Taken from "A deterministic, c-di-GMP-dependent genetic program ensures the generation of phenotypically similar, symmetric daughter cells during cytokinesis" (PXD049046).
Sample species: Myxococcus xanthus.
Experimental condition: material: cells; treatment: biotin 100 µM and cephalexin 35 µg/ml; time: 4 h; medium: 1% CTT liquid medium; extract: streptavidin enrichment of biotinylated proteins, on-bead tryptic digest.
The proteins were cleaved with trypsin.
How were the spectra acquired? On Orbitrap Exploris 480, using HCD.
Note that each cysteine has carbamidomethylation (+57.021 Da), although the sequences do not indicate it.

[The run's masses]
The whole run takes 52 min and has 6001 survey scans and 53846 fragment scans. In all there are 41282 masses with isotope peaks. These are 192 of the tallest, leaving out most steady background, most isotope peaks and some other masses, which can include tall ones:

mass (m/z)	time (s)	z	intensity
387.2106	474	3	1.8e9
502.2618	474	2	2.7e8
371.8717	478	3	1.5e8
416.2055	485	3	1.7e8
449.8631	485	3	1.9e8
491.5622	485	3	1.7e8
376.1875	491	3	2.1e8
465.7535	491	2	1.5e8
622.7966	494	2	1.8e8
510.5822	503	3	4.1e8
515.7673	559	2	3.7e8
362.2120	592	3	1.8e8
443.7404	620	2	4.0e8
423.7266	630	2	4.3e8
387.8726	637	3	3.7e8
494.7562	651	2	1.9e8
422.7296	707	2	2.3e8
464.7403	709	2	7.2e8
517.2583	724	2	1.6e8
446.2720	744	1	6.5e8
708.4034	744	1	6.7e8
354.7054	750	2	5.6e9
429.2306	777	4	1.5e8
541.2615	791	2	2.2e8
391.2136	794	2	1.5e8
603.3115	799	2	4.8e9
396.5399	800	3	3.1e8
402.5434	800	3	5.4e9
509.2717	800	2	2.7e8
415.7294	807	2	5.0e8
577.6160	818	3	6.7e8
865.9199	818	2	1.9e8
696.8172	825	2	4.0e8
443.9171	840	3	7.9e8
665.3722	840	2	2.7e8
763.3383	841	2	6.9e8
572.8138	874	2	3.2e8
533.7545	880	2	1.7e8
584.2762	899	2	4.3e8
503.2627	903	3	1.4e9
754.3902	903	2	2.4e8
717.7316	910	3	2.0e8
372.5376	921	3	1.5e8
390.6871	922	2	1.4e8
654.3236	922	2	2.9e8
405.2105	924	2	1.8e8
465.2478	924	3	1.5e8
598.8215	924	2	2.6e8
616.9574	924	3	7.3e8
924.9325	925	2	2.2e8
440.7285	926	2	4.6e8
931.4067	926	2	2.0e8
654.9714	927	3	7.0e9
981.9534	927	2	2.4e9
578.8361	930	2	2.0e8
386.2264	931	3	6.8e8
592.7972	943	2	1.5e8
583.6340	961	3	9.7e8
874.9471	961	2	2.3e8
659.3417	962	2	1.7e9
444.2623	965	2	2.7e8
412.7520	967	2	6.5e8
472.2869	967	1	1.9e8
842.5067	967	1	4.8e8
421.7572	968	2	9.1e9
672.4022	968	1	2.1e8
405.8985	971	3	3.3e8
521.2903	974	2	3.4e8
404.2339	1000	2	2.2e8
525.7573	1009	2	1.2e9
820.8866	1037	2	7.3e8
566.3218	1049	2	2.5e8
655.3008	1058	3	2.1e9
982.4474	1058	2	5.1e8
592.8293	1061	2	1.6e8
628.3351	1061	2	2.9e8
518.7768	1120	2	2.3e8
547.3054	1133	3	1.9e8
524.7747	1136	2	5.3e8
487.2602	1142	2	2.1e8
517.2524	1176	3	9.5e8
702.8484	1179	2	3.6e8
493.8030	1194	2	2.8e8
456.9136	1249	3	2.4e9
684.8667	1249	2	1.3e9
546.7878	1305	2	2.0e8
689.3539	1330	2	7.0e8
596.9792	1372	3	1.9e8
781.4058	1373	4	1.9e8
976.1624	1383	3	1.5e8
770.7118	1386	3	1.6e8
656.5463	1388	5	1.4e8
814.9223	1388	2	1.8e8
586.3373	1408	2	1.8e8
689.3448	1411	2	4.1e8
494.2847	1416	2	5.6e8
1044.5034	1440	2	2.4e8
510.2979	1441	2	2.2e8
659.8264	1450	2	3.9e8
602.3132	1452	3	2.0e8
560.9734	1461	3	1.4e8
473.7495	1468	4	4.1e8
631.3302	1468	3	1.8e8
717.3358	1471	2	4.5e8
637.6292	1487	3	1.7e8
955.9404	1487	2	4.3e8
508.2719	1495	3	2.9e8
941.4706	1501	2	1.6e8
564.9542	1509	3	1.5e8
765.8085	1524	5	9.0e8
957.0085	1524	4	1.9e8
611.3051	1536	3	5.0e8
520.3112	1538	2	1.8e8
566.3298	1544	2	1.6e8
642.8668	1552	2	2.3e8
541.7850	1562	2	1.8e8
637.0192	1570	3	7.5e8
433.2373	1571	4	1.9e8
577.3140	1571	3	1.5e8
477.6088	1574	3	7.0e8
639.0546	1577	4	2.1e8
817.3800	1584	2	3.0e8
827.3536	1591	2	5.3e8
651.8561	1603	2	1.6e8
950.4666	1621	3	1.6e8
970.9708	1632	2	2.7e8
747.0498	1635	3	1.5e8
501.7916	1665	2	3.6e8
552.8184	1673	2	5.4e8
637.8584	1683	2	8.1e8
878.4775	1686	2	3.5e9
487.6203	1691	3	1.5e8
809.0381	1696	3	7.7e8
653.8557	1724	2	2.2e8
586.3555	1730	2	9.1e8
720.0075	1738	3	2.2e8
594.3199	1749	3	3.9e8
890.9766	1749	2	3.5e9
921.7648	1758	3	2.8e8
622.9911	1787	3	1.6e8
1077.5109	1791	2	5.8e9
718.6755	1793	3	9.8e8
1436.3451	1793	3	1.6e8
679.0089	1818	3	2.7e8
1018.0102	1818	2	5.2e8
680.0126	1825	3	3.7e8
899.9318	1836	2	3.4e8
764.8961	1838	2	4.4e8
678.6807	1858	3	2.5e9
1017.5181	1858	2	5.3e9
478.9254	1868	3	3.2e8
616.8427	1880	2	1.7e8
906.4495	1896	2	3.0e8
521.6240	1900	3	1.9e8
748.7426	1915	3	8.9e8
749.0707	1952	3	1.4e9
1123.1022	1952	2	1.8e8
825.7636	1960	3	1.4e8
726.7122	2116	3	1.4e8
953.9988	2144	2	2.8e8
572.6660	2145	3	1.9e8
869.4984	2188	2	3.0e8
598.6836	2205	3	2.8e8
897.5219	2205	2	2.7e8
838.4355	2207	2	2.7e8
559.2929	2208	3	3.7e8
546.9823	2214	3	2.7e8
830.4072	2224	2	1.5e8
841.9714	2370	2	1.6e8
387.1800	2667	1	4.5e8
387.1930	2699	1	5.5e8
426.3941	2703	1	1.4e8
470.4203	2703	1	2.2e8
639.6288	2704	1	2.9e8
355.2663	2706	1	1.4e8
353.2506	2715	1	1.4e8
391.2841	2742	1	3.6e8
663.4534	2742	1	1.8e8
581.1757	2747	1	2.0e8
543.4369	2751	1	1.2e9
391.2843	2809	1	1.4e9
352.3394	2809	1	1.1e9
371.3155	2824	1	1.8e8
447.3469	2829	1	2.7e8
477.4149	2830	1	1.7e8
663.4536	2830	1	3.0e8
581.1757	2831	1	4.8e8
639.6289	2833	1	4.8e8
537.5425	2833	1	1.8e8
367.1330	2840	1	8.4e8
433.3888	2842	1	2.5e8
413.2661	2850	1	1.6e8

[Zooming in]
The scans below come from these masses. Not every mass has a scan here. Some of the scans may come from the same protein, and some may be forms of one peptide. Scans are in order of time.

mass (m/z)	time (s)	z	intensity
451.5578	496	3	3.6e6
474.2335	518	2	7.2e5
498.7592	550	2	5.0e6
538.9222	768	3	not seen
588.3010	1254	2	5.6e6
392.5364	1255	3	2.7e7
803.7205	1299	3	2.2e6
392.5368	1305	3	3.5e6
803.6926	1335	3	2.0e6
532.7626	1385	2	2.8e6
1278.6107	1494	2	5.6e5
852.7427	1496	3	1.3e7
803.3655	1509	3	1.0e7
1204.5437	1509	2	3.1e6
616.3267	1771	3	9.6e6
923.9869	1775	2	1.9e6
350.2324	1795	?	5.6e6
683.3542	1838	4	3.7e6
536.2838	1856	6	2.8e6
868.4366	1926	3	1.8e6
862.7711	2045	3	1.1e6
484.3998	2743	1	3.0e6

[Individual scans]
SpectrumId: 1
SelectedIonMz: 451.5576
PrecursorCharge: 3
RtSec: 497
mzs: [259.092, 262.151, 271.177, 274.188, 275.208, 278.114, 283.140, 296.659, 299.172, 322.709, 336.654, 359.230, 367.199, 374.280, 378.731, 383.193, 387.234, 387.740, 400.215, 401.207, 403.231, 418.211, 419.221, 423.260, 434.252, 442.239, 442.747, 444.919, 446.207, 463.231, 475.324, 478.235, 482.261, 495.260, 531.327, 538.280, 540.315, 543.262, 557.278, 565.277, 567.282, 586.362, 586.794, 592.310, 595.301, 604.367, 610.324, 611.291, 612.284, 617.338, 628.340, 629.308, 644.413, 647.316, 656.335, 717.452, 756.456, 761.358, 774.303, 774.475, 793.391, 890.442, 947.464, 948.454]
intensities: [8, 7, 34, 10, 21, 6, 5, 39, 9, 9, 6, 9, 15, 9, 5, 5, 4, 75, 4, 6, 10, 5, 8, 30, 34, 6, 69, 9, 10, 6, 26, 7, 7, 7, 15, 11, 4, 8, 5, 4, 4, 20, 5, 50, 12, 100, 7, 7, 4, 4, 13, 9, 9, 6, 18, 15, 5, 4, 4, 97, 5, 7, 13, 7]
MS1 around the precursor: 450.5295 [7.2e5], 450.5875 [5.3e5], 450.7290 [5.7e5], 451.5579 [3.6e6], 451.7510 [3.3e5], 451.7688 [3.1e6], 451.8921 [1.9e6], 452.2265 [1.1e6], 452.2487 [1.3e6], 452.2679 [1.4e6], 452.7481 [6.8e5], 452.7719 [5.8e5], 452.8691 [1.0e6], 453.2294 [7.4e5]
Ion assignments:
  278.114 b2
  283.140 internal PQG
  296.659 y5++
  367.199 y3
  446.207 b4-NH3
  463.231 b4
  478.235 y4-NH3
  495.260 y4
  538.280 y10++
  543.262 b5-NH3
  586.794 y11-NH3++
  592.310 y5
  595.301 y11++
  629.308 b6-H2O
  647.316 b6
  761.358 b7
  793.391 y7
  890.442 y8
  947.464 y9
Best match: YNKGPSNPQGYK
Confidence: secure, 99%
Could also be: n/a

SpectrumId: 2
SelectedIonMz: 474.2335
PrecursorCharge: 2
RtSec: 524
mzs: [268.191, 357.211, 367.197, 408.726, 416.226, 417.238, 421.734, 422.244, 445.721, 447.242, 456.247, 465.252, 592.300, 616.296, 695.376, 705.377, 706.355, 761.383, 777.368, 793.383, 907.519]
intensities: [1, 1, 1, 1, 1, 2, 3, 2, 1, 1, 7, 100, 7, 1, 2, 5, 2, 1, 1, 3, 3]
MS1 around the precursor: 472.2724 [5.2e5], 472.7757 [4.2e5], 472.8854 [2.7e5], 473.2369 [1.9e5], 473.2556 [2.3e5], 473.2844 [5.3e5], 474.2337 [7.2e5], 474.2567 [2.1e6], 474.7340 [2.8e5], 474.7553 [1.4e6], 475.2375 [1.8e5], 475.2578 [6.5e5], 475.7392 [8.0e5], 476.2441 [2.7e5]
Ion assignments:
  367.197 y3
  445.721 y8++
  706.355 y6
  793.383 y7
Best match: GPSNPQGYK
Confidence: probable, 90%
Could also be: n/a

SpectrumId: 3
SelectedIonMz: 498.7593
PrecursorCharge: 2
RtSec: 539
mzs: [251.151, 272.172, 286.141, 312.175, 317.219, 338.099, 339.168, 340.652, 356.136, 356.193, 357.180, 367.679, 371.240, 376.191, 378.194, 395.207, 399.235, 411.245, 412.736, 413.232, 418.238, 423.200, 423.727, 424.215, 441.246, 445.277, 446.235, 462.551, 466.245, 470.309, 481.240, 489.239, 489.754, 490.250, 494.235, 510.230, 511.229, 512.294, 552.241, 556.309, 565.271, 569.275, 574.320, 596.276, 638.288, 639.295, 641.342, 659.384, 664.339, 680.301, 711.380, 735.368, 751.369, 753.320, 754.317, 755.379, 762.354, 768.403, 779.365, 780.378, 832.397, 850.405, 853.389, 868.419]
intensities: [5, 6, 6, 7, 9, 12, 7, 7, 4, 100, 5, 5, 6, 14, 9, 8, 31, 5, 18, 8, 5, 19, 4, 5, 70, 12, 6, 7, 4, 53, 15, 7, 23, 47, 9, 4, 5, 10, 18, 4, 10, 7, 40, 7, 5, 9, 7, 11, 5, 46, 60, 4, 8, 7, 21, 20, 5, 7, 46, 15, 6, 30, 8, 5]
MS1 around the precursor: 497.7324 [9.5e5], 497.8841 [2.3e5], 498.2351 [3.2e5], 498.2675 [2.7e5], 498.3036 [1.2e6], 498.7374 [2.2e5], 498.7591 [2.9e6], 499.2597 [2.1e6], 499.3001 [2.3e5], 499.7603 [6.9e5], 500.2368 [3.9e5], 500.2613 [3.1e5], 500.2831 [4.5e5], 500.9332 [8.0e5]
Ion assignments:
  251.151 internal LH
  286.141 b3
  317.219 y3
  340.652 b6++
  356.193 y6++
  395.207 a4
  412.736 y7++
  423.200 b4
  441.246 y8++
  445.277 y4
  489.754 parent-H2O++
  490.250 parent-NH3++
  494.235 internal HEQV
  552.241 b5
  556.309 y5-H2O
  574.320 y5
  680.301 b6
  711.380 y6
  779.365 b7
  832.397 b8-H2O
  850.405 b8
Best match: DGLHEQVAK
Confidence: secure, 99%
Could also be: n/a
Probably mixed in: AAVDQGYDR [z=2] - b4 357.180, y4 510.230, y5 638.288, y6 753.320

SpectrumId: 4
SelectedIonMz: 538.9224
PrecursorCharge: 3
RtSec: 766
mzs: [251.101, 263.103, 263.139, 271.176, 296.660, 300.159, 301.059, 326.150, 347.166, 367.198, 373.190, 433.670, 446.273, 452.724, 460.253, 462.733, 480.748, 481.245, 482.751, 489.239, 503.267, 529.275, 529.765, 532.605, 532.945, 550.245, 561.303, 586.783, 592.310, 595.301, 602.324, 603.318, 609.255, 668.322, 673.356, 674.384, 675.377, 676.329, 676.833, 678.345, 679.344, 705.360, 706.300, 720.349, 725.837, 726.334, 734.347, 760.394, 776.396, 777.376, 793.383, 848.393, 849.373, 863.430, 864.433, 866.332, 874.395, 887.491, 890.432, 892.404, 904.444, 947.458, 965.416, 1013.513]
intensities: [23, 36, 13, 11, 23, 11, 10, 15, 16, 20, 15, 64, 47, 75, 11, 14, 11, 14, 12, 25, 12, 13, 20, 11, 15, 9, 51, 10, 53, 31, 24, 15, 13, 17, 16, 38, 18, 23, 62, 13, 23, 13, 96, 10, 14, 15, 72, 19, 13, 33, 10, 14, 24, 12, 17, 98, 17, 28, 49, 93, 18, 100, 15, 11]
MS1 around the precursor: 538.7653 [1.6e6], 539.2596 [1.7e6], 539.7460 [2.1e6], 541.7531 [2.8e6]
Relative to scan 1, this peptide measures about 262.09 Da heavier. The peaks in common include scan 1's y3, y5, y5++, y7, y8, y9 and y11++.
Ion assignments:
  263.103 b2
  296.660 y5++
  367.198 y3
  529.275 y10-H2O++
  529.765 y10-NH3++
  586.783 y11-NH3++
  592.310 y5
  595.301 y11++
  668.322 y12-NH3++
  676.833 y12++
  734.347 y13++
  793.383 y7
  890.432 y8
  947.458 y9
Best match: FDYNKGPSNPQGYK
Confidence: secure, 99%
Could also be: n/a

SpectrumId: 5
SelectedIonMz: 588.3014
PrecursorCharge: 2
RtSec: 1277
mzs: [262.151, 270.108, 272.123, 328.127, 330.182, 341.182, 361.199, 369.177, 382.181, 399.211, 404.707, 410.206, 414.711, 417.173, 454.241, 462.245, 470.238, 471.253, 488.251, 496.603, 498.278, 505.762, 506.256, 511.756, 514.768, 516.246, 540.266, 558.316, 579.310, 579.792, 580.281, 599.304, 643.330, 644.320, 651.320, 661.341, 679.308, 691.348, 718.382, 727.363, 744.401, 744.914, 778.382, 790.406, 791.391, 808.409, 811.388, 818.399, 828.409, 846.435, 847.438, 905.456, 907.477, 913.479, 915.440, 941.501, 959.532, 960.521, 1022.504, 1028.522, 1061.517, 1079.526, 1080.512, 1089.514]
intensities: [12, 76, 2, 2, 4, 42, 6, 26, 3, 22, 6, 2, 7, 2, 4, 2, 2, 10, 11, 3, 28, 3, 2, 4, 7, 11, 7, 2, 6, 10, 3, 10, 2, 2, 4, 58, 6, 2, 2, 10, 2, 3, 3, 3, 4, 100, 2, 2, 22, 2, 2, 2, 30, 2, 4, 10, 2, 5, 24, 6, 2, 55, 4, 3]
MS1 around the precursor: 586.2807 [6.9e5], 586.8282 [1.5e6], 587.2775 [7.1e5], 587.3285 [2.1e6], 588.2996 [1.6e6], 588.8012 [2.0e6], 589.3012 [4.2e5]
Ion assignments:
  330.182 b3-H2O
  361.199 y2
  414.711 y6++
  462.245 y7-H2O++
  471.253 y7++
  505.762 y8-H2O++
  506.256 y8-NH3++
  514.768 y8++
  579.792 parent-NH3++
  599.304 y4
  727.363 y5
  811.388 y6-NH3
  828.409 y6
  941.501 y7
  1028.522 y8
Best match: FSLTQTHWR
Confidence: secure, 99%
Could also be: n/a

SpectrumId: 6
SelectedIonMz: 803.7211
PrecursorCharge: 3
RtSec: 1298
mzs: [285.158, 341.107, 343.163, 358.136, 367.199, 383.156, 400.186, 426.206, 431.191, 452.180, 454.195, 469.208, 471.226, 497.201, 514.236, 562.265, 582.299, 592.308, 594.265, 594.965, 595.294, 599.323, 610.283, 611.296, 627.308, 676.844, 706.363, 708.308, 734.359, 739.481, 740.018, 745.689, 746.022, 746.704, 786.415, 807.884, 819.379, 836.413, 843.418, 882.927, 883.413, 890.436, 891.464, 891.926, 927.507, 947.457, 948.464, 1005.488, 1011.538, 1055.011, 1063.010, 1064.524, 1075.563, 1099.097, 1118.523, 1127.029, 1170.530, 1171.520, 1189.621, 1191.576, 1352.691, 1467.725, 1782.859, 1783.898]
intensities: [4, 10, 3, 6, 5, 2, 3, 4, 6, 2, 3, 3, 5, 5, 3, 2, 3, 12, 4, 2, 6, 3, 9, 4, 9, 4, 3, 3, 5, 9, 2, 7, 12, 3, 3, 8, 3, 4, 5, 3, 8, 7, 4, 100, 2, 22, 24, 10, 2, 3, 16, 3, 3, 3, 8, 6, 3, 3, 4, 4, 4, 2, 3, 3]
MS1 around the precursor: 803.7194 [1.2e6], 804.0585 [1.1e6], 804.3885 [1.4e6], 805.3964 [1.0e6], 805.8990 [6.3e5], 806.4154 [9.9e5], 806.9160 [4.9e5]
Against scan 4, the neutral mass is about 794.40 Da heavier. Shared peaks include scan 4's y3, y5, y8, y9, y11++, y12++ and y13++.
Ion assignments:
  285.158 b3
  343.163 internal VQD
  358.136 internal QDN
  367.199 y3
  383.156 b4-NH3
  400.186 b4
  431.191 internal PAFD
  497.201 b5-NH3
  514.236 b5
  592.308 y5
  595.294 y11++
  610.283 b6-NH3
  627.308 b6
  676.844 y12++
  706.363 y6
  734.359 y13++
  807.884 y14++
  882.927 y16-H2O++
  883.413 y16-NH3++
  890.436 y8
  891.926 y16++
  947.457 y9
  948.464 y17++
  1005.488 y18++
  1063.010 y19++
  1075.563 y10
  1118.523 y20-NH3++
  1127.029 y20++
  1782.859 y16
Best match: GVQDNLPAFDYNKGPSNPQGYK
Confidence: secure, 99%
Could also be: n/a

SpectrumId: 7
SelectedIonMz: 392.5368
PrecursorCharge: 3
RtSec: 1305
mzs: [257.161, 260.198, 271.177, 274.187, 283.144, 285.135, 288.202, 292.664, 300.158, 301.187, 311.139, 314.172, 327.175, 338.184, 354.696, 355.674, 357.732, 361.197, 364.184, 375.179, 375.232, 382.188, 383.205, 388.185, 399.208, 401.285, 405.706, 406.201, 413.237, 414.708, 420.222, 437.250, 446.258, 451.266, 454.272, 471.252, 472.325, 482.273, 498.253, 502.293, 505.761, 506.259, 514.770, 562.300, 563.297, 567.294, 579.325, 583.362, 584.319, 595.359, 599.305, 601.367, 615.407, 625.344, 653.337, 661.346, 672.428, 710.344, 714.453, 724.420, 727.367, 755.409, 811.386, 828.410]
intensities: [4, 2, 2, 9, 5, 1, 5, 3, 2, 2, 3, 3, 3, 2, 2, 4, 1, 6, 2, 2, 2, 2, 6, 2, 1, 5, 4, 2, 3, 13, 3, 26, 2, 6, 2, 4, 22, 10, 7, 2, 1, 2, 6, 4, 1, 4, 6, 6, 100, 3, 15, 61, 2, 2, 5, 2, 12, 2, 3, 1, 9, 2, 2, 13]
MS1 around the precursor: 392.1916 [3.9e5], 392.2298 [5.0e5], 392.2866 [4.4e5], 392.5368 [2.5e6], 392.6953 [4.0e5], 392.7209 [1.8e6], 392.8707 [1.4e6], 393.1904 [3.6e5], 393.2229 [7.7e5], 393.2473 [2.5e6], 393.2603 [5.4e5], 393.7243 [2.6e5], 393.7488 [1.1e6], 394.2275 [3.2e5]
Same neutral mass as scan 5, in a different charge state and at about the same time. Recurring here: that scan's y2, y4, y5, y6, y6++, y7++ and y8++.
Ion assignments:
  300.158 y4++
  355.674 y5-NH3++
  361.197 y2
  364.184 y5++
  399.208 b7-H2O++
  405.706 y6-H2O++
  406.201 y6-NH3++
  414.708 y6++
  471.252 y7++
  498.253 y3
  505.761 y8-H2O++
  506.259 y8-NH3++
  514.770 y8++
  599.305 y4
  710.344 y5-NH3
  727.367 y5
  811.386 y6-NH3
  828.410 y6
Best match: FSLTQTHWR
Confidence: secure, 99%
Could also be: n/a
Probably mixed in: RPEVLQLYR [z=3] - y2 338.184, b3 383.205, y3 451.266, b4 482.273, y4 579.325, b5 595.359

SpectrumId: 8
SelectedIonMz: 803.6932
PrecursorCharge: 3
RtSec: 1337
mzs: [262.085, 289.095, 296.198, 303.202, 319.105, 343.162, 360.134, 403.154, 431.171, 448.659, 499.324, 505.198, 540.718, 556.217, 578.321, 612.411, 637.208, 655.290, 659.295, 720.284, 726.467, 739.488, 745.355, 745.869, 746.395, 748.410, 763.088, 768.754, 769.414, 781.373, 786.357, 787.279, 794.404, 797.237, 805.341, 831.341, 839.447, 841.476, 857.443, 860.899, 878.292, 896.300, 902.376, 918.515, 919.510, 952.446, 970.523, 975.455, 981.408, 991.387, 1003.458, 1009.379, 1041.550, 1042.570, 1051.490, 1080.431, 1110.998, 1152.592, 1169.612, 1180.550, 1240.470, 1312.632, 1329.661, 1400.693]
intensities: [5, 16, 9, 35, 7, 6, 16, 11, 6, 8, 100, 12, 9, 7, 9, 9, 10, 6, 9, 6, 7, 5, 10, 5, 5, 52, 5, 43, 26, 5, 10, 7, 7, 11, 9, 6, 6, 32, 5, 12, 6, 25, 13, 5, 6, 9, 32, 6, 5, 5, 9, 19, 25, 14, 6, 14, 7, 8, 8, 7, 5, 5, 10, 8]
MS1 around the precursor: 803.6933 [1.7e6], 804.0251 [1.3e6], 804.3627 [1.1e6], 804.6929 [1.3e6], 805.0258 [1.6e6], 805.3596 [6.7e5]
Ion assignments:
  262.085 b2
  289.095 internal CQ
  296.198 internal PVV
  303.202 y3
  319.105 b3
  343.162 internal NN(deam)I
  360.134 internal ACQ
  431.171 internal ACQA
  499.324 y5
  612.411 y6
  637.208 b6
  797.237 b7
  841.476 y8
  878.292 b8-H2O
  896.300 b8
  970.523 y9
  991.387 b9-H2O
  1009.379 b9
  1041.550 y10
  1080.431 b10
  1152.592 y11-NH3
  1169.612 y11
  1240.470 b11
  1312.632 y12-NH3
  1329.661 y12
  1400.693 y13
Best match: CTGCSACVIACQAENN(deam)IPVVGK
Confidence: uncertain, 50%
Could also be: CTGCSACVIACQAEN(deam)NIPVVGK, uncertain, 45%

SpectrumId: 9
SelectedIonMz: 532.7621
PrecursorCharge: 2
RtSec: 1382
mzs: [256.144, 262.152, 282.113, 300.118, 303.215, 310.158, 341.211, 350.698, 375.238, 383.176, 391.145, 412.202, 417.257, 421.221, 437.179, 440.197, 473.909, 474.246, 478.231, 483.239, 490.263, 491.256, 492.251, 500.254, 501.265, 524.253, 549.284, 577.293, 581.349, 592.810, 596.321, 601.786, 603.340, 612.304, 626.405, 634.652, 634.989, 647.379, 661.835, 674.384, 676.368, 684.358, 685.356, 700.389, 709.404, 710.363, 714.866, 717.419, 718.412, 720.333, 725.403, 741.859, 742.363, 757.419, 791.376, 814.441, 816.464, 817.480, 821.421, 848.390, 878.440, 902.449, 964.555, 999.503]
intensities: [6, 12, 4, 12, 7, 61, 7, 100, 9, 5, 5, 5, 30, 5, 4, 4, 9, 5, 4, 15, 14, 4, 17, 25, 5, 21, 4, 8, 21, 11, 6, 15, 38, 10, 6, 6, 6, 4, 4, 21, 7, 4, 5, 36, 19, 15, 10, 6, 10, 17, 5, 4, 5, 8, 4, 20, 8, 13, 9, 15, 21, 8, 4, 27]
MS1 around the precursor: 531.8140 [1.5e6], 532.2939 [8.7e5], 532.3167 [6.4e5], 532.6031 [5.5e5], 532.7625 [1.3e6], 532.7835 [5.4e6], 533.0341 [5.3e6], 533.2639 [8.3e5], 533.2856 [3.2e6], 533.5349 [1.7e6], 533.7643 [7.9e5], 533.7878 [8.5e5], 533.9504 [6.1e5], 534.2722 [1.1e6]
Ion assignments:
  262.152 y2
  375.238 y3
  391.145 b3
  490.263 y4
  524.253 parent-NH3++
  674.384 y6
  757.419 y7-CH4SO
  814.441 y8-CH4SO
  821.421 y7
  878.440 y8
Best match: WGM(ox)AIDLSR
Confidence: secure, 99%
Could also be: n/a

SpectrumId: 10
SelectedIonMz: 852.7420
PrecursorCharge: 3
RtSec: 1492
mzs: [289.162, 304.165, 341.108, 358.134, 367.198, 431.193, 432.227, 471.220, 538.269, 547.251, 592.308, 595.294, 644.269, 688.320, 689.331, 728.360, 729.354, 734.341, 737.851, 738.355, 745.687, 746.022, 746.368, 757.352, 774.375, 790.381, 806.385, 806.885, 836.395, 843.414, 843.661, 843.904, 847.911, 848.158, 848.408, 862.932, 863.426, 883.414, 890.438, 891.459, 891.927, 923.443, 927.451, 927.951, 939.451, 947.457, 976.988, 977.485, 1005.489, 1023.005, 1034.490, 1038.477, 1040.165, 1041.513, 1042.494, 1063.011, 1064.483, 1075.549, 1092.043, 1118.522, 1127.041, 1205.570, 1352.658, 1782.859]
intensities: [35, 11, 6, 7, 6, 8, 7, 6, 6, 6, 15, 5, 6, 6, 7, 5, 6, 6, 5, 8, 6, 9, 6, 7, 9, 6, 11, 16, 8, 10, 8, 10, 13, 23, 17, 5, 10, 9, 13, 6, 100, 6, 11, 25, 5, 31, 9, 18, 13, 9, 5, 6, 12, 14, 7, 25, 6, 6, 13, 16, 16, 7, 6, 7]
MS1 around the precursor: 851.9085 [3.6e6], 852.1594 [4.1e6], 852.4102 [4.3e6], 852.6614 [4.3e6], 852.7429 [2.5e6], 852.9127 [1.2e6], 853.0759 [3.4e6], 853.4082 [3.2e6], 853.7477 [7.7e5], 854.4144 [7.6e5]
Against scan 6, this peptide measures about 147.06 Da heavier. Shared peaks include scan 6's y10, y11++, y13++, y16, y16++, y18++, y19++ and y20++. Moved by the same mass: that scan's b3 to 432.227 (b4 here), b4 to 547.251 (b5 here), b6 to 774.375 (b7 here).
Ion assignments:
  304.165 b3
  358.134 internal QDN
  367.198 y3
  431.193 internal PAFD
  432.227 b4
  471.220 internal QDNL
  547.251 b5
  592.308 y5
  595.294 y11++
  644.269 b6-NH3
  689.331 y6-NH3
  734.341 y13++
  757.352 b7-NH3
  774.375 b7
  843.414 y15++
  883.414 y16-NH3++
  890.438 y8
  891.927 y16++
  939.451 y17-H2O++
  947.457 y9
  1005.489 y18++
  1063.011 y19++
  1075.549 y10
  1118.522 y20-NH3++
  1127.041 y20++
  1205.570 b22++
  1352.658 y12
  1782.859 y16
Best match: FGVQDNLPAFDYNKGPSNPQGYK
Confidence: secure, 99%
Could also be: n/a

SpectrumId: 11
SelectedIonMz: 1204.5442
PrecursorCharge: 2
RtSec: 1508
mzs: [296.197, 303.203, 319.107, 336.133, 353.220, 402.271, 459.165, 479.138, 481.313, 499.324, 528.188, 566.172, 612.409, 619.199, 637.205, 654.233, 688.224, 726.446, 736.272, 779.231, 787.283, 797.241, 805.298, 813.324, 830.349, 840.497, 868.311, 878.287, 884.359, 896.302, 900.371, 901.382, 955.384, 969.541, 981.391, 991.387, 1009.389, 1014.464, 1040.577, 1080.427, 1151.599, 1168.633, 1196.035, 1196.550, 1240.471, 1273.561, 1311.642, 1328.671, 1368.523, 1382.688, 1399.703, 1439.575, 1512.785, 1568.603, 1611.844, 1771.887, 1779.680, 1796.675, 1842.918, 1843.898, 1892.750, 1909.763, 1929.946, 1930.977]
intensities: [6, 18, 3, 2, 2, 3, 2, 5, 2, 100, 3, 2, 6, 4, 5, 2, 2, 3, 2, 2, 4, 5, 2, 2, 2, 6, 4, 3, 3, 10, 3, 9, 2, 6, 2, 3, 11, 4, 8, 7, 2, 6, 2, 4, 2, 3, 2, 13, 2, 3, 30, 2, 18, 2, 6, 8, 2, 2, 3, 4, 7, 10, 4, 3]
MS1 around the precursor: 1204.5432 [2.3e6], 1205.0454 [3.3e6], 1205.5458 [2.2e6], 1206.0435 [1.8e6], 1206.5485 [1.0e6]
Ion assignments:
  296.197 internal PVV
  303.203 y3
  319.107 b3
  353.220 internal PVVG
  402.271 y4
  479.138 b4
  499.324 y5
  566.172 b5
  612.409 y6
  619.199 b6-H2O
  637.205 b6
  726.446 y7
  779.231 b7-H2O
  797.241 b7
  840.497 y8
  868.311 a8
  878.287 b8-H2O
  896.302 b8
  969.541 y9
  981.391 a9
  991.387 b9-H2O
  1009.389 b9
  1040.577 y10
  1080.427 b10
  1151.599 y11-NH3
  1168.633 y11
  1196.035 parent-NH3++
  1240.471 b11
  1311.642 y12-NH3
  1328.671 y12
  1368.523 b12
  1382.688 y13-NH3
  1399.703 y13
  1439.575 b13
  1512.785 y14
  1568.603 b14
  1611.844 y15
  1771.887 y16
  1779.680 b16-NH3
  1796.675 b16
  1842.918 y17
  1892.750 b17-NH3
  1909.763 b17
  1929.946 y18
Best match: CTGCSACVIACQAENNIPVVGK
Confidence: secure, 99%
Could also be: n/a

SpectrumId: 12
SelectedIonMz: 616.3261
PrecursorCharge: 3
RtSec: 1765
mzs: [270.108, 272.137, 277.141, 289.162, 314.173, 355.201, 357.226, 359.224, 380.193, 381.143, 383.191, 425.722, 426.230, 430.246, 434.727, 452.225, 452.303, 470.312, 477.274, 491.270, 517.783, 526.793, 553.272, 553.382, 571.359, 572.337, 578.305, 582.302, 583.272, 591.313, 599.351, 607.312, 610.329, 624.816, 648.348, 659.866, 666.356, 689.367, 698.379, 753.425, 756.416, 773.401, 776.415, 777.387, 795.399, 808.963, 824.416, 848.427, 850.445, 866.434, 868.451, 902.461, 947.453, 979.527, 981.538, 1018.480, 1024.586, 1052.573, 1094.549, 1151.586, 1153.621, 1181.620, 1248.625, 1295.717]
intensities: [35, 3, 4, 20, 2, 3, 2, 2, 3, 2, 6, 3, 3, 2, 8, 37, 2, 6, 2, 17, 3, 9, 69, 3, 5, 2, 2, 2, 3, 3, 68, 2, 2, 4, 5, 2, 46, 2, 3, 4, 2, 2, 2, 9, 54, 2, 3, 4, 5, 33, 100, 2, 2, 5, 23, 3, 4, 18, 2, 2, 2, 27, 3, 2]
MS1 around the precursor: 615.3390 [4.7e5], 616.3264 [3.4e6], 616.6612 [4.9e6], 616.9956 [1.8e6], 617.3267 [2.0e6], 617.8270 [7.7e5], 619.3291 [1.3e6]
Ion assignments:
  270.108 internal PGD
  272.137 y3-NH3
  277.141 y5++
  289.162 y3
  314.173 internal LAE
  357.226 b3
  383.191 internal PGDL
  425.722 b8-H2O++
  434.727 b8++
  452.225 y4
  452.303 b4-H2O
  470.312 b4
  491.270 b9++
  517.783 b10-H2O++
  526.793 b10++
  553.272 y5
  571.359 a5
  582.302 b11-H2O++
  583.272 internal PGDLAE
  591.313 b11++
  599.351 b5
  610.329 parent-H2O+++
  624.816 y12++
  648.348 y6-H2O
  666.356 y6
  689.367 b13-H2O++
  698.379 b13++
  753.425 b7
  777.387 y7-H2O
  795.399 y7
  848.427 y8-H2O
  850.445 b8-H2O
  866.434 y8
  868.451 b8
  979.527 y9
  981.538 b9
  1024.586 a10
  1052.573 b10
  1094.549 y10
  1151.586 y11
  1153.621 a11
  1181.620 b11
  1248.625 y12
Best match: RLSLEPGDLAELTYGGR
Confidence: secure, 99%
Could also be: n/a

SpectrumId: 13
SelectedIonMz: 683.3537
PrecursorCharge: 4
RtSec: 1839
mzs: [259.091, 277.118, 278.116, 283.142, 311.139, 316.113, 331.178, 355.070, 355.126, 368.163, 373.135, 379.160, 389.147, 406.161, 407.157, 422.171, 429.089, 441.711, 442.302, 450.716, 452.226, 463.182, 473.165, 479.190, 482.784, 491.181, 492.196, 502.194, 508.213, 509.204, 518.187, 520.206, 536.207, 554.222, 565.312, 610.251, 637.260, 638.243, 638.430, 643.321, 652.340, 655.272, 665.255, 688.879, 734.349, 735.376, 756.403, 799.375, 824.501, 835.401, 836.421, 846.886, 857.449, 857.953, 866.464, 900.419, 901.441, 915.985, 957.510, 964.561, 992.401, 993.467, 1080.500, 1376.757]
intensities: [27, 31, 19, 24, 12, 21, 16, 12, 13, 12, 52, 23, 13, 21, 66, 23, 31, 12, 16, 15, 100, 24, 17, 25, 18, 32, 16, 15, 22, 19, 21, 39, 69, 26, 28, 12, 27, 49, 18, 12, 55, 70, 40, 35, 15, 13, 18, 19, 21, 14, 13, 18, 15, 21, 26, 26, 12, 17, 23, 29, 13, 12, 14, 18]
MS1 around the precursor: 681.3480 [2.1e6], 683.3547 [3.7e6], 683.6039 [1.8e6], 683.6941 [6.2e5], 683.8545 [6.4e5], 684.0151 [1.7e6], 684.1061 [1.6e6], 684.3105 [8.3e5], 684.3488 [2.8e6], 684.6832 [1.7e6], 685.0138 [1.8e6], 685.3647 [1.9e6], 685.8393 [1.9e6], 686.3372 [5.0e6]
Ion assignments:
  278.116 internal GYG
  441.711 y8-H2O++
  442.302 b4
  450.716 y8++
  452.226 y4
  565.312 y5
  638.430 b6
  652.340 y6
  735.376 y7-CH4SO
  799.375 y7
  824.501 b7
  836.421 y8-CH4SO
  846.886 y16++
  857.449 b16-H2O++
  857.953 b16-NH3++
  866.464 b16++
  900.419 y8
  915.985 b17++
  957.510 b18-H2O++
Best match: KLTVPVWITPGHADDTVTM(ox)SLGYGR
Confidence: probable, 90%
Could also be: n/a

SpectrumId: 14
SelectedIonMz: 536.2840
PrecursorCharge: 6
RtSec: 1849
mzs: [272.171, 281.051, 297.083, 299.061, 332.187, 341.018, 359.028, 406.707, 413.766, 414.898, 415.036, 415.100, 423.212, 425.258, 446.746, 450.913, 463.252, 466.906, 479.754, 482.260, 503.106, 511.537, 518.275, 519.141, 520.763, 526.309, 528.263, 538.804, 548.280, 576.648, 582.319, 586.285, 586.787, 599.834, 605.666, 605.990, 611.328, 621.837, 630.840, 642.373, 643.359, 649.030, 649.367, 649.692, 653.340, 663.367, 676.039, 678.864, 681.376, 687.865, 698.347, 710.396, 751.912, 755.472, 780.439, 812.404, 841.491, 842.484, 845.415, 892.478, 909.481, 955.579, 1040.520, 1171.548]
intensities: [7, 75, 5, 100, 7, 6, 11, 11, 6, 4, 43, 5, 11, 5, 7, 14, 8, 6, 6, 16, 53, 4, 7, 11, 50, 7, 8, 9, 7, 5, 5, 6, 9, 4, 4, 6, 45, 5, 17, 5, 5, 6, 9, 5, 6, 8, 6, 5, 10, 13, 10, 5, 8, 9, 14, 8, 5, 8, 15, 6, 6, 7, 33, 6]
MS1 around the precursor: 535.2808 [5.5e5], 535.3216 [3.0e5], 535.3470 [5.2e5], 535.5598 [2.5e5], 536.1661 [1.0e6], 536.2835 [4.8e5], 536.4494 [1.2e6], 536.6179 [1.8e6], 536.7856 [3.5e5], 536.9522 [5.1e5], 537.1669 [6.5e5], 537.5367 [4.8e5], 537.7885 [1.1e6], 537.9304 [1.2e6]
Ion assignments:
  332.187 y5++
  406.707 b7++
  425.258 y3
  446.746 y7++
  463.252 b8++
  482.260 y8++
  520.763 b9++
  526.309 y4
  538.804 y9++
  582.319 y10++
  586.285 b10++
  611.328 y16+++
  621.837 y11-H2O++
  630.840 y11++
  649.030 y17+++
  649.367 y17+++ M+1
  663.367 y5
  678.864 y12-H2O++
  681.376 y18+++
  687.865 y12++
  751.912 y13++
  812.404 b7
  892.478 y7
  1040.520 b9
  1171.548 b10
Best match: MENRPLALDMPLSELKNPSIATQHTLHR
Confidence: secure, 99%
Could also be: n/a

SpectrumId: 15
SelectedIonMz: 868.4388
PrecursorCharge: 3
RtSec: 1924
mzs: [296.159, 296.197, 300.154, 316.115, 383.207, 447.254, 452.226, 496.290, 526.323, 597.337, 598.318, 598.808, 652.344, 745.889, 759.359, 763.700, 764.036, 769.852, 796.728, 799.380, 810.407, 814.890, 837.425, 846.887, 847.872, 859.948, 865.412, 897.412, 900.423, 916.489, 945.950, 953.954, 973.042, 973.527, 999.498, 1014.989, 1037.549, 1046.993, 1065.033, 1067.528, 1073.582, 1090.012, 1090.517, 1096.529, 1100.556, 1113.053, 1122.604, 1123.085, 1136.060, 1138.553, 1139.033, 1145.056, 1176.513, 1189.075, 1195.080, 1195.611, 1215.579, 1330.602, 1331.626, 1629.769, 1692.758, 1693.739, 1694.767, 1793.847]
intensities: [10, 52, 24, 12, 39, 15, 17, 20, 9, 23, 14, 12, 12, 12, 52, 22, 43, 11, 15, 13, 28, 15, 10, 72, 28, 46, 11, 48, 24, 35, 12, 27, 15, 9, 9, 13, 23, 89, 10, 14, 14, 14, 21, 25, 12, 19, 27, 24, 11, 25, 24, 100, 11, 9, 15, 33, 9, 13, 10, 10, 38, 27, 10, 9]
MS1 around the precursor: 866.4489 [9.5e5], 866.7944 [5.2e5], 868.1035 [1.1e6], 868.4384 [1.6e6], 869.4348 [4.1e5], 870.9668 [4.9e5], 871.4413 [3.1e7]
Ion assignments:
  296.197 b3-H2O
  383.207 internal PVW
  452.226 y4
  496.290 internal PVWI
  597.337 internal PVWIT
  652.344 y6
  769.852 y14++
  796.728 y22+++
  799.380 y7
  814.890 y16-CH4SO++
  846.887 y16++
  865.412 y17-CH4SO++
  897.412 y17++
  900.423 y8
  953.954 y18++
  999.498 y9
  1046.993 y19++
  1096.529 y20++
  1113.053 y21-CH4SO++
  1136.060 y21-H2O++
  1145.056 y21++
  1215.579 y11
  1330.602 y12
  1692.758 y16
Best match: LTVPVWITPGHADDTVTM(ox)SLGYGR picked at isotope +1
Confidence: secure, 99%
Could also be: n/a

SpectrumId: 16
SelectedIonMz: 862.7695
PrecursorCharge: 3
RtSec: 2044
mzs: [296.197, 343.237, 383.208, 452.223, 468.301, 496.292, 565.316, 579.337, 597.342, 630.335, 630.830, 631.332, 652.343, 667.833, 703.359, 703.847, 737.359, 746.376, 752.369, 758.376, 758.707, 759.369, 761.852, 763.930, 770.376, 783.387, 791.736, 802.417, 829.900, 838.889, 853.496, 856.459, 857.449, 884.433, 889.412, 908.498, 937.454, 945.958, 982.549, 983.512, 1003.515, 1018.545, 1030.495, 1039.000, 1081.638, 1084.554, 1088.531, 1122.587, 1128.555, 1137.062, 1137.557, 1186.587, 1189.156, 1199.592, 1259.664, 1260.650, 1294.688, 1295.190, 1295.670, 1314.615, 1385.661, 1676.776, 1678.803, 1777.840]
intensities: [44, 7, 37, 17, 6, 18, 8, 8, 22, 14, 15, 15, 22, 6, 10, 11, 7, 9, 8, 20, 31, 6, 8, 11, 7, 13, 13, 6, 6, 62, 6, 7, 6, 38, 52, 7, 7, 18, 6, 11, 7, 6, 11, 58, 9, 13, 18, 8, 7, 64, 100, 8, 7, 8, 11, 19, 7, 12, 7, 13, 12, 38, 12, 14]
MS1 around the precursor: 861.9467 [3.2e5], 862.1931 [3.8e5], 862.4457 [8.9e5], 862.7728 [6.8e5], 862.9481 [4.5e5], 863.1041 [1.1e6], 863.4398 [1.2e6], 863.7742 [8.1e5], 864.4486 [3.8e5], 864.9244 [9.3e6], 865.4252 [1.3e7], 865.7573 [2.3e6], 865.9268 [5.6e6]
Compared with scan 13, the neutral mass is about 144.10 Da lighter. Shared peaks include scan 13's y4, y5 and y6.
Ion assignments:
  296.197 b3-H2O
  383.208 internal PVW
  452.223 y4
  496.292 internal PVWI
  565.316 y5
  597.342 internal PVWIT
  652.343 y6
  758.376 y21+++
  758.707 y21+++ M+1
  761.852 y14++
  783.387 y7
  802.417 b15++
  829.900 y16-H2O++
  838.889 y16++
  884.433 y8
  889.412 y17++
  937.454 y18-NH3++
  945.958 y18++
  983.512 y9
  1030.495 y19-NH3++
  1039.000 y19++
  1084.554 y10
  1088.531 y20++
  1128.555 y21-NH3++
  1137.062 y21++
  1137.557 y21++ M+1
  1186.587 y22++
  1199.592 y11
  1314.615 y12
  1385.661 y13
  1676.776 y16
  1777.840 y17
Best match: LTVPVWITPGHADDTVTMSLGYGR
Confidence: secure, 99%
Could also be: n/a

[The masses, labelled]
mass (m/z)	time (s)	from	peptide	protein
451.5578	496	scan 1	YNKGPSNPQGYK	Molybdopterin oxidoreductase, iron-sulfur binding subunit (Q1CZF9)
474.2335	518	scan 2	GPSNPQGYK	Molybdopterin oxidoreductase, iron-sulfur binding subunit (Q1CZF9)
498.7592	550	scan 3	DGLHEQVAK	Molybdopterin oxidoreductase, iron-sulfur binding subunit (Q1CZF9)
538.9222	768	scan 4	FDYNKGPSNPQGYK	Molybdopterin oxidoreductase, iron-sulfur binding subunit (Q1CZF9)
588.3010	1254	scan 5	FSLTQTHWR	Molybdopterin oxidoreductase, iron-sulfur binding subunit (Q1CZF9)
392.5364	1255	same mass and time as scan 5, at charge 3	FSLTQTHWR	Molybdopterin oxidoreductase, iron-sulfur binding subunit (Q1CZF9)
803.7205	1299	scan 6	GVQDNLPAFDYNKGPSNPQGYK	Molybdopterin oxidoreductase, iron-sulfur binding subunit (Q1CZF9)
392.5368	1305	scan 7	FSLTQTHWR	Molybdopterin oxidoreductase, iron-sulfur binding subunit (Q1CZF9)
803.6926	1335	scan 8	CTGCSACVIACQAENN(deam)IPVVGK (site uncertain)	Molybdopterin oxidoreductase, iron-sulfur binding subunit (Q1CZF9)
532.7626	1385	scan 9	WGM(ox)AIDLSR	Molybdopterin oxidoreductase, iron-sulfur binding subunit (Q1CZF9)
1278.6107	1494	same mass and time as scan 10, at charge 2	FGVQDNLPAFDYNKGPSNPQGYK	Molybdopterin oxidoreductase, iron-sulfur binding subunit (Q1CZF9)
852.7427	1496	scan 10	FGVQDNLPAFDYNKGPSNPQGYK	Molybdopterin oxidoreductase, iron-sulfur binding subunit (Q1CZF9)
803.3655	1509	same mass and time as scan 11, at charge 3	CTGCSACVIACQAENNIPVVGK	Molybdopterin oxidoreductase, iron-sulfur binding subunit (Q1CZF9)
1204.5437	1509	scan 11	CTGCSACVIACQAENNIPVVGK	Molybdopterin oxidoreductase, iron-sulfur binding subunit (Q1CZF9)
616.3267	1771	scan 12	RLSLEPGDLAELTYGGR	Molybdopterin oxidoreductase, iron-sulfur binding subunit (Q1CZF9)
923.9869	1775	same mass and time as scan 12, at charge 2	RLSLEPGDLAELTYGGR	Molybdopterin oxidoreductase, iron-sulfur binding subunit (Q1CZF9)
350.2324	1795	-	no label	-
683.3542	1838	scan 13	KLTVPVWITPGHADDTVTM(ox)SLGYGR	Molybdopterin oxidoreductase, iron-sulfur binding subunit (Q1CZF9)
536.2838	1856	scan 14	MENRPLALDMPLSELKNPSIATQHTLHR	Molybdopterin oxidoreductase, iron-sulfur binding subunit (Q1CZF9)
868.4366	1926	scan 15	LTVPVWITPGHADDTVTM(ox)SLGYGR picked at isotope +1	Molybdopterin oxidoreductase, iron-sulfur binding subunit (Q1CZF9)
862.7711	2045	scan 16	LTVPVWITPGHADDTVTMSLGYGR	Molybdopterin oxidoreductase, iron-sulfur binding subunit (Q1CZF9)
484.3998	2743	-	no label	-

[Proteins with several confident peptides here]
- Scans 1, 2, 3, 4, 5, 6, 7, 8, 9, 10, 11, 12, 13, 14, 15 and 16: 13 peptides of Molybdopterin oxidoreductase, iron-sulfur binding subunit (MXAN_6079, Q1CZF9). These scans cover residues 672-722, 754-790 and 797-850 of its 1064 residues.